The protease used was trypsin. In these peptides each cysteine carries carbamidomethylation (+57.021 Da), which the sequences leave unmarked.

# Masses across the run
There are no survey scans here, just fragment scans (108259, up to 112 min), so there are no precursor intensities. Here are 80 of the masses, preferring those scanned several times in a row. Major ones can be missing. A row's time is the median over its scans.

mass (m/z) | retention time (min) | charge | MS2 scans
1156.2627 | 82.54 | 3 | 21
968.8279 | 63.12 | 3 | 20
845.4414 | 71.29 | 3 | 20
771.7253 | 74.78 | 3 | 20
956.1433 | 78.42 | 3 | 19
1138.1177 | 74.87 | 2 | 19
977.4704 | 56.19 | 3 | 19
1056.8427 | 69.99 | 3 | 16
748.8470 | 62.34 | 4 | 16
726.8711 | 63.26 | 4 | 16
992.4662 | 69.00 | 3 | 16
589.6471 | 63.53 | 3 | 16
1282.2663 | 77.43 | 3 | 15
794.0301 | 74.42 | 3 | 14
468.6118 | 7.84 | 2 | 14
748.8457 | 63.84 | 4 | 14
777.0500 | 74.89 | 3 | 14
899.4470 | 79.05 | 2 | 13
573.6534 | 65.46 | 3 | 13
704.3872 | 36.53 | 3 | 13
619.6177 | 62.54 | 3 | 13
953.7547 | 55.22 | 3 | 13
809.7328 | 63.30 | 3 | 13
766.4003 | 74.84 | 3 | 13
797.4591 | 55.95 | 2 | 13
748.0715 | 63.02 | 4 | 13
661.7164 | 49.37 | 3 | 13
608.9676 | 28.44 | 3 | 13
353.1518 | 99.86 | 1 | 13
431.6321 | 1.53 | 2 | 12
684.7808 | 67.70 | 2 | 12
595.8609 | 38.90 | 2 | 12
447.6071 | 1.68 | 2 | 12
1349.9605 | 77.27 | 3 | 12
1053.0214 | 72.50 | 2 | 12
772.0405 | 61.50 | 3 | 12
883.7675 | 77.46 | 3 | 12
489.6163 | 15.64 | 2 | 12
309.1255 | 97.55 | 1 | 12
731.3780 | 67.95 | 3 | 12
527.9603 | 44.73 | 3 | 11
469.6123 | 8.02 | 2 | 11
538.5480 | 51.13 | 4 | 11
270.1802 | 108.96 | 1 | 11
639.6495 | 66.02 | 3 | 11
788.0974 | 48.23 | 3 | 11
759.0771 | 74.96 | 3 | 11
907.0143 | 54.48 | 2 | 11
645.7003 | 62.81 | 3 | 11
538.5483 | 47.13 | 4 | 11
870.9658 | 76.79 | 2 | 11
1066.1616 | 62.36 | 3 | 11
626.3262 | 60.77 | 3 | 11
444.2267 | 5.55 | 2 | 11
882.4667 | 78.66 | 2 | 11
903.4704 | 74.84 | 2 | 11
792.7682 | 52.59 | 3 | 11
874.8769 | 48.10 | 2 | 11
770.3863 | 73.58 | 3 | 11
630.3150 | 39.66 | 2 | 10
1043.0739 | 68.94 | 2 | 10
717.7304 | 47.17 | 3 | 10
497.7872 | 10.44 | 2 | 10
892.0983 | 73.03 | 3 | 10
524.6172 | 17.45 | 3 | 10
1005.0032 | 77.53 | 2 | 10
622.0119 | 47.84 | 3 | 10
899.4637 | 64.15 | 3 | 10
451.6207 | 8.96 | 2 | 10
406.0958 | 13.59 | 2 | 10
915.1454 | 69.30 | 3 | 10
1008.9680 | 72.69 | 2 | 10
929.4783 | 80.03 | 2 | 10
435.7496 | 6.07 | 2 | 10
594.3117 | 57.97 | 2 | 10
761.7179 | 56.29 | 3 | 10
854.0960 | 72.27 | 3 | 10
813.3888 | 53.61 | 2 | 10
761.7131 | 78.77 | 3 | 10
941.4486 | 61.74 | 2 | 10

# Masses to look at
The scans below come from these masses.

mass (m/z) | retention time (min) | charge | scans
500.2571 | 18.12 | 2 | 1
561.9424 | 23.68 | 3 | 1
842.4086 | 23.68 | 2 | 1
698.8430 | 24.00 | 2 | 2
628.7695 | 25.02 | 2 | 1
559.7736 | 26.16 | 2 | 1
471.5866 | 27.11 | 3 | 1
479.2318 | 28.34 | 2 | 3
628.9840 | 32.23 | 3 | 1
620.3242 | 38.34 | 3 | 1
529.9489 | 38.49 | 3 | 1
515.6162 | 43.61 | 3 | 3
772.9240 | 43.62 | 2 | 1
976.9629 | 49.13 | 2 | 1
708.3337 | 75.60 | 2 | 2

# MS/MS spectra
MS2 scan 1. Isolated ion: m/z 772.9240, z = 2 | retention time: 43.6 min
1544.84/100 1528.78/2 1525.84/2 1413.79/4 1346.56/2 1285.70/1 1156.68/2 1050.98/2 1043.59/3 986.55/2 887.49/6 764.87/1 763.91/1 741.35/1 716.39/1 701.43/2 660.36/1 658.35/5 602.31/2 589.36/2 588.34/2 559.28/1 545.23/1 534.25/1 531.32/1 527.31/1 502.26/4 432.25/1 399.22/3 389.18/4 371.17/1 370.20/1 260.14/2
Interpreted peaks: b2 (260.14), b3-H2O (371.17), b3 (389.18), internal EIGV (399.22), y4 (432.25), b4 (502.26), y5 (531.32), b5 (559.28), y6 (588.34), b6 (658.35), y7 (701.43), precursor-H2O^2 (763.91), y9 (887.49), y10 (986.55), y11 (1043.59), y12 (1156.68), y13 (1285.70), y14 (1413.79), precursor (1544.84)
Possible sequences:
1. MKEIGVGEIGVISGR (prob. 0.99)

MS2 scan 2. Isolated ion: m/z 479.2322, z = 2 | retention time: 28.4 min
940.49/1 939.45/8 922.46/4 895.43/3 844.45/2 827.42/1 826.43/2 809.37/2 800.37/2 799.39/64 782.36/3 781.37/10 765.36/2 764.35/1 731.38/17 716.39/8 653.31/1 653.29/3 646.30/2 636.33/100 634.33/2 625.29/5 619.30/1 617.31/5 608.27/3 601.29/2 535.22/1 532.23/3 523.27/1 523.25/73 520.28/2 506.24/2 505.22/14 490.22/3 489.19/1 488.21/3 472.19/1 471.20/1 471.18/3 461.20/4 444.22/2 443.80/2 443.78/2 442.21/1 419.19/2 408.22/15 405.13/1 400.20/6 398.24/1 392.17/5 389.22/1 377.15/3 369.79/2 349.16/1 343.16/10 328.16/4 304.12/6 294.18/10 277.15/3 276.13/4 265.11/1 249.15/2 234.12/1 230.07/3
Interpreted peaks: internal DN (230.07), y2-NH3 (277.15), y2 (294.18), b3-H2O (304.12), internal LDN (343.16), internal YLD (392.17), y6^2 (400.20), y3 (408.22), y7-NH3^2 (442.21), internal LDNF (490.22), y4 (523.25), b5-H2O (532.23), y5-NH3 (619.30), y5 (636.33), y6-NH3 (782.36), y6 (799.39)
Possible sequences:
1. GTYLDNFK (prob. 0.90)

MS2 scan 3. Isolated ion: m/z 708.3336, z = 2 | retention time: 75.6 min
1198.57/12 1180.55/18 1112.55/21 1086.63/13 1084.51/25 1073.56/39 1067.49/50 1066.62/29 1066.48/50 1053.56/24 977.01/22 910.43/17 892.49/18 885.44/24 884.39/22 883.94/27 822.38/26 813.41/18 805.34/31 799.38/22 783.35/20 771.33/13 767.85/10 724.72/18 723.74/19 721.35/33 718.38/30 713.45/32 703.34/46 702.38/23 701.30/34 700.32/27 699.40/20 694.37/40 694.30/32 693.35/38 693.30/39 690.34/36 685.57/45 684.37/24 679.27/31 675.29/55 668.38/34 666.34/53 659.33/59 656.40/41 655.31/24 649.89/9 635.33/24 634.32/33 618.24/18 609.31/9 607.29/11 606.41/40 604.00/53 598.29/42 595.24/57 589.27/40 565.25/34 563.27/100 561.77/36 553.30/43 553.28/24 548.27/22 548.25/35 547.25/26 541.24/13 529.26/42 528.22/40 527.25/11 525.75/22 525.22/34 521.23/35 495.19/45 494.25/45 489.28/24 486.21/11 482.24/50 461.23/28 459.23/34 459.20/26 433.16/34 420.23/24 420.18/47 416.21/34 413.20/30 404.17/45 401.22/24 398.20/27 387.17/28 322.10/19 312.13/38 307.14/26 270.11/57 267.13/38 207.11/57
Interpreted peaks: b4 (420.18), y4 (461.23), b5 (521.23), y5 (548.25), b6 (634.32), a7 (693.35), b7-H2O (703.34), b7 (721.35), b10-H2O (1066.48), b10-NH3 (1067.49), b10 (1084.51), b11-NH3 (1180.55)
Possible sequences:
1. SAFNTLSFSELEA (prob. 0.80)

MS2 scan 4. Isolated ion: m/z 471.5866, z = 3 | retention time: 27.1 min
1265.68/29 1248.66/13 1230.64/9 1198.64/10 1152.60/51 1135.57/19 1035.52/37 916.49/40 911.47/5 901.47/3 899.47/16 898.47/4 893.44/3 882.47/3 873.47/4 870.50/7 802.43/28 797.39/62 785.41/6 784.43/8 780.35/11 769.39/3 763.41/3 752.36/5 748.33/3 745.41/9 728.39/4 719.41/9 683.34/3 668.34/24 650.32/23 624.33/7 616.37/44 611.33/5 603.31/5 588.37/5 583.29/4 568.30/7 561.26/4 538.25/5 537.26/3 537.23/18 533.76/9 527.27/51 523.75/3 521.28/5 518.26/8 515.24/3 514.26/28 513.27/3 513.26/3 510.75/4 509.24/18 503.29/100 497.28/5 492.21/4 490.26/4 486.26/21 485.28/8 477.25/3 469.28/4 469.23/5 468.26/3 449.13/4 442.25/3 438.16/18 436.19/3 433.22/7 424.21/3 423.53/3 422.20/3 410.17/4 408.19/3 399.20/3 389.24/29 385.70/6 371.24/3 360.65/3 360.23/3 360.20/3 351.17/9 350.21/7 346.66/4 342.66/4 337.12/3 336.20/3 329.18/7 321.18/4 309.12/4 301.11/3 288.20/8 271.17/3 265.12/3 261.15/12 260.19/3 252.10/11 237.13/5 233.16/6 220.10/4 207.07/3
Interpreted peaks: a2 (233.16), y2-NH3 (271.17), y2 (288.20), internal NGE (301.11), internal INT (329.18), internal VHN (351.17), b3 (360.23), y3-H2O (371.24), y3 (389.24), b7^2 (399.20), internal VHNG (408.19), a4 (469.28), y4-H2O (485.28), y4-NH3 (486.26), b4 (497.28), y4 (503.29), y9-H2O^2 (518.26), y9^2 (527.27), y10-NH3^2 (568.30), b5 (611.33), y5 (616.37), y11-H2O^2 (624.33), b6 (668.34), y6-NH3 (728.39), y6 (745.41), a7 (769.39), b7-NH3 (780.35), y7-H2O (784.43), y7-NH3 (785.41), b7 (797.39), y7 (802.43), b8-NH3 (893.44), y8-H2O (898.47), y8-NH3 (899.47), y8 (916.49), y9-H2O (1035.52), y10-NH3 (1135.57), y10 (1152.60), y11-NH3 (1248.66), y11 (1265.68)
Possible sequences:
1. FIVHNGEINTIR (prob. 0.99)

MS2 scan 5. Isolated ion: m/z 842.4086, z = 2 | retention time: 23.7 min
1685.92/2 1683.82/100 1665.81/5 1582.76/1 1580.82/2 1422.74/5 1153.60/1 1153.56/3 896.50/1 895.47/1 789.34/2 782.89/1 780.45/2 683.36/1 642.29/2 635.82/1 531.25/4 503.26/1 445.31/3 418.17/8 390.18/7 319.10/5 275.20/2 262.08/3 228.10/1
Interpreted peaks: b2 (262.08), y2 (275.20), b3 (319.10), a4 (390.18), b4 (418.17), y4 (445.31), a5 (503.26), b5 (531.25), b6-H2O (642.29), y12^2 (683.36), y7 (780.45), y14-H2O^2 (782.89), b7 (789.34), y8 (895.47), y10 (1153.56), y13 (1422.74), y14 (1582.76)
Possible sequences:
1. TCGVIEEDTAYGIKK (prob. 0.99)

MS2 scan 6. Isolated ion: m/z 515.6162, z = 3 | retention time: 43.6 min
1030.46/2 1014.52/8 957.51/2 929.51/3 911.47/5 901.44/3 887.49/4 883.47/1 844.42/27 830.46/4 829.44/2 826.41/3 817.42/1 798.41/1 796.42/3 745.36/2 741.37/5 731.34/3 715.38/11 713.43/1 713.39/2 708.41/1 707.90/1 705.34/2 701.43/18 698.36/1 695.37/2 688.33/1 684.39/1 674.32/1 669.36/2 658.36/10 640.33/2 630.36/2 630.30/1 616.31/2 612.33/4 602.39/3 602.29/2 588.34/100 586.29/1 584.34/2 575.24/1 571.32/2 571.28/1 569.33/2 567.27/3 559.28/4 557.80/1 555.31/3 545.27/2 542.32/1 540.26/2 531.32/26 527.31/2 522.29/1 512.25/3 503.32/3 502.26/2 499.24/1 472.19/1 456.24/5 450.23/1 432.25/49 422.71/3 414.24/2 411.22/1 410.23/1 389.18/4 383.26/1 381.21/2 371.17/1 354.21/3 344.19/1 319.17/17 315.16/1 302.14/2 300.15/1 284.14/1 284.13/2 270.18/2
The same neutral mass as scan 1, in a different charge state and at about the same time. Shared peaks include that scan's b4, b5, b6, y4, y5, y6, y7 and y9.
Interpreted peaks: internal IGV (270.18), internal EIG (300.15), y3-NH3 (302.14), y3 (319.17), b3-H2O (371.17), b3 (389.18), y4-H2O (414.24), b8^2 (422.71), y4 (432.25), b10-NH3^2 (499.24), b4 (502.26), y11^2 (522.29), y5 (531.32), b5 (559.28), y6-NH3 (571.32), y6 (588.34), a6 (630.36), b6-H2O (640.33), b6 (658.36), y7-NH3 (684.39), y7 (701.43), b7 (715.38), b8-H2O (826.41), y8 (830.46), b8 (844.42), y9 (887.49), a9 (929.51), b9 (957.51), b10 (1014.52)
Possible sequences:
1. MKEIGVGEIGVISGR (prob. 0.99)

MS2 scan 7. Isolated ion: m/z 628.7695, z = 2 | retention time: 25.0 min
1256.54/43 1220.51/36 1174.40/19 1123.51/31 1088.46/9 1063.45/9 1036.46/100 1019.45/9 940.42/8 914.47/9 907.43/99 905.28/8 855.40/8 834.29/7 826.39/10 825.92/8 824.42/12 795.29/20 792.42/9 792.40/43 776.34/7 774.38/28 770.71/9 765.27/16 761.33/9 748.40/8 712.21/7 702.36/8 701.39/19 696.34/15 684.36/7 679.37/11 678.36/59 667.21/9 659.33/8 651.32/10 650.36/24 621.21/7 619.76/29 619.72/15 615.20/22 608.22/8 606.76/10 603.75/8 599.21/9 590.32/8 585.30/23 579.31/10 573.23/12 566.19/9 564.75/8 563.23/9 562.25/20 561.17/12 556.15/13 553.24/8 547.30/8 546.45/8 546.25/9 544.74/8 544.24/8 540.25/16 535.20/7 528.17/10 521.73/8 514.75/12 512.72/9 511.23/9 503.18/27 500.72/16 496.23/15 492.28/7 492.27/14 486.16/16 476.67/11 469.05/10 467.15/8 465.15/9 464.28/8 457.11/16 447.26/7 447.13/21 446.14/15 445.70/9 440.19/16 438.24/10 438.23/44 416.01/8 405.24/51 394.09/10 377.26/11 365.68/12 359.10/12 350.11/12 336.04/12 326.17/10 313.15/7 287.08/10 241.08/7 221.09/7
Interpreted peaks: y3 (350.11), a3 (377.26), b3 (405.24), b7-NH3^2 (445.70), y4-H2O (447.13), a4 (464.28), y4 (465.15), b4 (492.28), internal SWND (503.18), b9-H2O^2 (553.24), y5-H2O (561.17), b9^2 (562.25), precursor-H2O^2 (619.76), a5 (650.36), b5 (678.36), y6 (765.27), b6-H2O (774.38), b6 (792.40), y7-H2O (834.29), b7 (907.43), b8-NH3 (1019.45), b8 (1036.46), b9 (1123.51), precursor (1256.54)
Possible sequences:
1. KLYSWNDESD (prob. 0.99)

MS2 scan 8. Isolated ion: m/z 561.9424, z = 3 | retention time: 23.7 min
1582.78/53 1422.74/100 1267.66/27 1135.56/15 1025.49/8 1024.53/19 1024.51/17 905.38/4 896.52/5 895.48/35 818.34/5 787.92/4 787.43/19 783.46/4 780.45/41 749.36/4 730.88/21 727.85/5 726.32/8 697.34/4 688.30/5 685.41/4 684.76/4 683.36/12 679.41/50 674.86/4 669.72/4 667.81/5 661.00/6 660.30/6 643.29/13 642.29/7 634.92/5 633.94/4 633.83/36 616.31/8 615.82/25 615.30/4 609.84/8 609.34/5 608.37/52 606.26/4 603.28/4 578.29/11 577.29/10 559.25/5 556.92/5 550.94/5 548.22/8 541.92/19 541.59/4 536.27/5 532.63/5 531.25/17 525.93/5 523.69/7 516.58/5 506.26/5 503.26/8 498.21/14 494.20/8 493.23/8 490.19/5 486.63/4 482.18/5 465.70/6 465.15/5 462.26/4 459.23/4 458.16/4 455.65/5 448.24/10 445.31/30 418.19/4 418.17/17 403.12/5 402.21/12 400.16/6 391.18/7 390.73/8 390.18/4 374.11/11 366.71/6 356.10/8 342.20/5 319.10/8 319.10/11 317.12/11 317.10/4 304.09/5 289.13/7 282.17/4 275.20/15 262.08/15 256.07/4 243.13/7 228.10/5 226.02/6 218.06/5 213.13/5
Same neutral mass as scan 5, at another charge and at about the same time. The peaks in common include that scan's b4, b5, y4, y7, y8, y12^2, y13 and y14.
Interpreted peaks: internal IE (243.13), b3 (319.10), internal VIE (342.20), a4 (390.18), y7^2 (390.73), b4-H2O (400.16), b4 (418.17), y4 (445.31), y8^2 (448.24), a5 (503.26), b5 (531.25), y10^2 (577.29), y5 (608.37), y11^2 (633.83), b6-H2O (642.29), b6 (660.30), y12-NH3^2 (674.86), y6 (679.41), y12^2 (683.36), y7 (780.45), y8 (895.48), y9 (1024.53), y10-H2O (1135.56), y13 (1422.74), y14 (1582.78)
Possible sequences:
1. TCGVIEEDTAYGIKK (prob. 0.99)

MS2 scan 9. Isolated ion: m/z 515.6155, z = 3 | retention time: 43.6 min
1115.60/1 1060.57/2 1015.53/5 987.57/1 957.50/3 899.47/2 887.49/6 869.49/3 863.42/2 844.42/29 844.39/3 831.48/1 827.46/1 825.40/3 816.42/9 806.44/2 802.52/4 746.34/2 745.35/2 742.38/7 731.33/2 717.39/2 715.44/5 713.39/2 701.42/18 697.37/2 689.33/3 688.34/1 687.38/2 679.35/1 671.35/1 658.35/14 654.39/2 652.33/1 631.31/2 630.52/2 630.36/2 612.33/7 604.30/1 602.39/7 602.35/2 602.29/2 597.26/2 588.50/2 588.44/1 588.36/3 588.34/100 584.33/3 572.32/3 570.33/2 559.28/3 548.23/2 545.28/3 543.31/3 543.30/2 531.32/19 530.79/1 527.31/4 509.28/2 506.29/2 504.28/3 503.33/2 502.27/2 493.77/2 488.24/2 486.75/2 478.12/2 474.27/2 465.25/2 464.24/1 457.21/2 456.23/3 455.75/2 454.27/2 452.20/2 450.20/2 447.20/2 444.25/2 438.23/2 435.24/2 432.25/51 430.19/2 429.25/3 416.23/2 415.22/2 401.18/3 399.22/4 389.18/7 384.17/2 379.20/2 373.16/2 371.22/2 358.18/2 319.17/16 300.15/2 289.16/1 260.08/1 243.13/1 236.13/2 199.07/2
The same precursor as scan 6 and at about the same time. The peaks in common include that scan's b8, b9, y3, y4, y5, y6, y7 and y9.
Interpreted peaks: internal EIG (300.15), y3 (319.17), b3 (389.18), internal EIGV (399.22), y4-NH3 (415.22), y4 (432.25), y9-H2O^2 (435.24), y9^2 (444.25), a4 (474.27), b4 (502.27), y5 (531.32), y6-H2O (570.33), y6 (588.34), a6 (630.36), b6 (658.35), b7-H2O (697.37), y7 (701.42), a8 (816.42), b8 (844.42), y9-H2O (869.49), y9 (887.49), b9 (957.50)
Possible sequences:
1. MKEIGVGEIGVISGR (prob. 0.99)

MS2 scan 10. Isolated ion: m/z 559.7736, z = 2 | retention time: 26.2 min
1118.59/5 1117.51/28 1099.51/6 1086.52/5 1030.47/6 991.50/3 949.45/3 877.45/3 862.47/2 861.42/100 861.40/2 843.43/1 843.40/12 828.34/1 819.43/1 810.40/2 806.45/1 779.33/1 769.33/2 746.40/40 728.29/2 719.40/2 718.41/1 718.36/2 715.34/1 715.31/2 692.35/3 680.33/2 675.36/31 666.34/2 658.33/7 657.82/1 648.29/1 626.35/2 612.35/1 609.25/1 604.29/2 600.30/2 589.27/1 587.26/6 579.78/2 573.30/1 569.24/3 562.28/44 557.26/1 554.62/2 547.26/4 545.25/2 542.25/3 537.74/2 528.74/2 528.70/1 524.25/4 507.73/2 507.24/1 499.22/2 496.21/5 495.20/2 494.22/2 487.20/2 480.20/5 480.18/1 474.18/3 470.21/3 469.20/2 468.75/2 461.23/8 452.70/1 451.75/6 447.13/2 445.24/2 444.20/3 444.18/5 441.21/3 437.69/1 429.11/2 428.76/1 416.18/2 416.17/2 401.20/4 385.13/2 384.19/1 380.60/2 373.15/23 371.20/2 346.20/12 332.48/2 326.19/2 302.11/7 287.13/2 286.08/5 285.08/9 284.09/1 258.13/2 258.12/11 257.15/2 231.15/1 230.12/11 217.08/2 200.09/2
Interpreted peaks: internal TD (217.08), a2 (230.12), b2 (258.13), internal WD (302.11), y3 (346.20), b3 (373.15), internal DALT (401.20), b4 (444.18), y4-NH3 (444.20), y4 (461.23), y9^2 (524.25), y5-NH3 (545.25), b5 (557.26), y5 (562.28), y6-NH3 (658.33), y6 (675.36), y7 (746.40), y8-H2O (843.40), y8 (861.42), y9-NH3 (1030.47)
Possible sequences:
1. AWDALTDAQK (prob. 0.99)

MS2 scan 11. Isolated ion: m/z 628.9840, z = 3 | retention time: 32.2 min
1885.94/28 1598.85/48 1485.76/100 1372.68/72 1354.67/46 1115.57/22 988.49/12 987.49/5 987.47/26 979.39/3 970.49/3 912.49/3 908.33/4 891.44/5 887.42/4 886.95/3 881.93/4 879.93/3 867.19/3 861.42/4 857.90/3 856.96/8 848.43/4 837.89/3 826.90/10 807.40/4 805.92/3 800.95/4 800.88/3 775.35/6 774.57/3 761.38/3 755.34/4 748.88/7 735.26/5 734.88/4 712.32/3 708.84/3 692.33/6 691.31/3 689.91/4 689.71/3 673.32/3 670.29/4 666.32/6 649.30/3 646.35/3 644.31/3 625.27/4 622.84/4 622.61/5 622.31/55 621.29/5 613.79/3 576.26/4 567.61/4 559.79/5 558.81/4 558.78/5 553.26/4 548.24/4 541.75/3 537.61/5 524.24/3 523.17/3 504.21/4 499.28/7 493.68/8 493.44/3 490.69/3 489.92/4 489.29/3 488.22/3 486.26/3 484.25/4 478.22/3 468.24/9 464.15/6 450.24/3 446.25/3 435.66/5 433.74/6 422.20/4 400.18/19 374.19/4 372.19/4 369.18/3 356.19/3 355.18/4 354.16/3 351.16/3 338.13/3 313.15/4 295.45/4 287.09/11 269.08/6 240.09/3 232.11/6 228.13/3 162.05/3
Interpreted peaks: b3-H2O (269.08), b3 (287.09), b4 (400.18), internal LEQK (499.28), y10^2 (622.31), b6-NH3 (625.27), b12-NH3^2 (691.31), y12-NH3^2 (734.88), b13-NH3^2 (755.34), y6 (761.38), y14-NH3^2 (848.43), y14^2 (856.96), b15-NH3^2 (861.42), y8 (987.49), y9 (1115.57), y11-H2O (1354.67), y11 (1372.68), y12 (1485.76), y13 (1598.85)
Possible sequences:
1. DGNLLEQKPENCQVLK (prob. 0.99)

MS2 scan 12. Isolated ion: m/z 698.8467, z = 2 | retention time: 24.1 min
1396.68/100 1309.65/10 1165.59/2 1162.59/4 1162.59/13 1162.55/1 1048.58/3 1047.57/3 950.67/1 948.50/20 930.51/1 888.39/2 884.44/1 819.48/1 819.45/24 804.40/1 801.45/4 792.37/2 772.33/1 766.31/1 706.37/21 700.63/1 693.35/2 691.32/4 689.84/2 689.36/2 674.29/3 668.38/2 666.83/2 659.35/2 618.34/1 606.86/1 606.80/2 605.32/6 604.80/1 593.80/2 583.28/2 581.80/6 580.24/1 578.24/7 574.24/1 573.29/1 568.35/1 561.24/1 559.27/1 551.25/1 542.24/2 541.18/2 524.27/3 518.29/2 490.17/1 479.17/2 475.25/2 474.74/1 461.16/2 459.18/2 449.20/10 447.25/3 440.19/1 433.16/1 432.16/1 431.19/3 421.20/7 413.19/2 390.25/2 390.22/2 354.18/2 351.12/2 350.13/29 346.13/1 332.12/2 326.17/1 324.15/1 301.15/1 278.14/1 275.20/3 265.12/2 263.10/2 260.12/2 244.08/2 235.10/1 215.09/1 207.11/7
Interpreted peaks: a2 (207.11), b2 (235.10), y2 (275.20), internal GDK (301.15), b3-H2O (332.12), b3 (350.13), y3 (390.22), b4-H2O (431.19), y4 (447.25), b4 (449.20), y9^2 (474.74), y5 (518.29), y10^2 (524.27), y11-NH3^2 (573.29), b5 (578.24), y11^2 (581.80), y6 (605.32), precursor-H2O^2 (689.84), b6 (691.32), y7 (706.37), b7 (792.37), y8-H2O (801.45), y8 (819.45), y9 (948.50), y10 (1047.57), y11 (1162.59), y12 (1309.65), precursor (1396.68)
Possible sequences:
1. SFDVELTSAGDKK (prob. 0.99)

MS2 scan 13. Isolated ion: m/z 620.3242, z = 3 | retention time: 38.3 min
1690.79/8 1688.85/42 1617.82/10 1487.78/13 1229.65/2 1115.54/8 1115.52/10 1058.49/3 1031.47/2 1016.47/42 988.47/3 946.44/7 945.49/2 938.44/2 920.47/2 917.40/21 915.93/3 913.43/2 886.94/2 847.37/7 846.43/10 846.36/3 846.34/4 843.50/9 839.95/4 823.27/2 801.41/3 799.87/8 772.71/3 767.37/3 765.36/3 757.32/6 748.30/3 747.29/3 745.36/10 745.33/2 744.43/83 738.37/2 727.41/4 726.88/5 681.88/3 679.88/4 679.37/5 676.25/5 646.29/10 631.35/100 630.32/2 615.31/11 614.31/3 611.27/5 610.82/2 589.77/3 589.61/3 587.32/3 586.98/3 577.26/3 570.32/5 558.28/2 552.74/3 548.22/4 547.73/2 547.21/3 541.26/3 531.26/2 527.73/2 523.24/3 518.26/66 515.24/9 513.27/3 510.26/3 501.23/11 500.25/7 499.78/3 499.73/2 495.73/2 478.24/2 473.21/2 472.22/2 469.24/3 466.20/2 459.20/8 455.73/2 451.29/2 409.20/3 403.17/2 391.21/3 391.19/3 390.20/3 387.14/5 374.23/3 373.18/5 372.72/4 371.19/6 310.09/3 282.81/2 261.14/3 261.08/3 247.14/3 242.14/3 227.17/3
Interpreted peaks: b3 (390.20), internal YGRT (478.24), y9-H2O^2 (499.73), y10^2 (558.28), b5-NH3 (614.31), b5 (631.35), y13-NH3^2 (726.88), b6-NH3 (727.41), b6 (744.43), b7 (843.50), y9 (1016.47), y10 (1115.54)
Possible sequences:
1. ELFLQIVYGRTQSAFS (prob. 0.25)
2. ELFQLIVYGRTQSAFS (prob. 0.15)

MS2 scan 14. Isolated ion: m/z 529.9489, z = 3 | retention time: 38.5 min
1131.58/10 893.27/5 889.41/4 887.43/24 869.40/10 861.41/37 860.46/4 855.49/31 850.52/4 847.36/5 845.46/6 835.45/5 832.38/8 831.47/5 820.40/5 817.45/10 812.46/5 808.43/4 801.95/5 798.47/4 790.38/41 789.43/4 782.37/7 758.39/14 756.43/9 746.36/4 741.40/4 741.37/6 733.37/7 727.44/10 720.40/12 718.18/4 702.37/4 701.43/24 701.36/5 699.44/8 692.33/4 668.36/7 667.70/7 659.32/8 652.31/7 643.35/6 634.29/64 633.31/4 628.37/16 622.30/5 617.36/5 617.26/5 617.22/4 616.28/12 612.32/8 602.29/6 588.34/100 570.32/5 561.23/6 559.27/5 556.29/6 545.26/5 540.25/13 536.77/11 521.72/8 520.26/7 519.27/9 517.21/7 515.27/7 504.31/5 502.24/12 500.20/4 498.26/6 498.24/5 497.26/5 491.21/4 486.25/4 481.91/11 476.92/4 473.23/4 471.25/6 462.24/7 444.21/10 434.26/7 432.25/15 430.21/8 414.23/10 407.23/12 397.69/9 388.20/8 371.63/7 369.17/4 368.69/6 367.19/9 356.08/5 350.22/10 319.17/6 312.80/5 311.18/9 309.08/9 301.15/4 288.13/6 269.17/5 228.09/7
Relative to scan 1, this peptide measures about 42.99 Da heavier. The peaks in common include scan 1's y4, y6 and y7. Moved by the same mass: scan 1's b4 to 545.26, b6 to 701.36.
Interpreted peaks: y3 (319.17), y8-NH3^2 (407.23), y4 (432.25), b8^2 (444.21), b10-H2O^2 (520.26), b4 (545.26), y12-NH3^2 (570.32), y6 (588.34), b5 (602.29), y13^2 (643.35), b6 (701.36), y7 (701.43), b7 (758.39), y8-H2O (812.46), b8-H2O (869.40), b8 (887.43)
Possible sequences:
1. [Carbamyl]-MKEIGVGEIGVISGR (prob. 0.70)

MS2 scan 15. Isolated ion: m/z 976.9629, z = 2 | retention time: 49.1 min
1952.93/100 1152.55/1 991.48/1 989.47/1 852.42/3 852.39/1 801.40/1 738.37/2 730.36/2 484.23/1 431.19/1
Interpreted peaks: no ion series assigned
Possible sequences: unidentified

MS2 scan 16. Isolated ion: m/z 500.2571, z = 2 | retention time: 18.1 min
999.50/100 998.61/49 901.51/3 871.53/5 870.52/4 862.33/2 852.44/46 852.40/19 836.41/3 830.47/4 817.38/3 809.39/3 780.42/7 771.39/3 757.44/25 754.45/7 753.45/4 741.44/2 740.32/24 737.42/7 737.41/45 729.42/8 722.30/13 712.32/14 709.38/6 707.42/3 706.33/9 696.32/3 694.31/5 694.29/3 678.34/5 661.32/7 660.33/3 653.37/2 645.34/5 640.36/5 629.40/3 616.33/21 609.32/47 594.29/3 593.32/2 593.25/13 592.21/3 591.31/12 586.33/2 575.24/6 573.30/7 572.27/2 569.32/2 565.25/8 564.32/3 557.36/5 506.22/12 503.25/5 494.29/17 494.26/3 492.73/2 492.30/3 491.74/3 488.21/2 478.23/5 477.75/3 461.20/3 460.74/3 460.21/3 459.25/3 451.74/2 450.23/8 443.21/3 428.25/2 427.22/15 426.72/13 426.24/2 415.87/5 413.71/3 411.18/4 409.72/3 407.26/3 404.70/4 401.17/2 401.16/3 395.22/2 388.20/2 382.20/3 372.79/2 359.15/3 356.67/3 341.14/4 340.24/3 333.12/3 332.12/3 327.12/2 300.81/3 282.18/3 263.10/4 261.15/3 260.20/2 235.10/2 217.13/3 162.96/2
Interpreted peaks: a2 (235.10), y2 (260.20), b2 (263.10), internal DKD (359.15), y3 (407.26), y7^2 (426.72), b4-H2O (488.21), precursor-NH3^2 (491.74), y4 (494.29), b4 (506.22), a5 (565.25), b5-H2O (575.24), y5-H2O (591.31), b5 (593.25), y5 (609.32), b6-H2O (722.30), y6 (737.42), b6 (740.32), y7 (852.44), precursor (999.50)
Possible sequences:
1. FDKDSFIK (prob. 0.99)

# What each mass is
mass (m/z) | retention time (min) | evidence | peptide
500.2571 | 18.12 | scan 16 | FDKDSFIK
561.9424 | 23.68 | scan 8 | TCGVIEEDTAYGIKK
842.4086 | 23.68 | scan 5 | TCGVIEEDTAYGIKK
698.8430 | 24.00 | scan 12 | SFDVELTSAGDKK
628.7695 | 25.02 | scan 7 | KLYSWNDESD
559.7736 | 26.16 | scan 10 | AWDALTDAQK
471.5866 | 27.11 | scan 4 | FIVHNGEINTIR
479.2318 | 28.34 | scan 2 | GTYLDNFK
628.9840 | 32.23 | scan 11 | DGNLLEQKPENCQVLK
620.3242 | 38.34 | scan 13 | ELFLQIVYGRTQSAFS (only a guess)
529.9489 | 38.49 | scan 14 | [Carbamyl]-MKEIGVGEIGVISGR (uncertain)
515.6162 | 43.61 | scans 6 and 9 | MKEIGVGEIGVISGR
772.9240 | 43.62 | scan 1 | MKEIGVGEIGVISGR
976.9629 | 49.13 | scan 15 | unknown
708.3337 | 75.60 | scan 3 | SAFNTLSFSELEA (uncertain)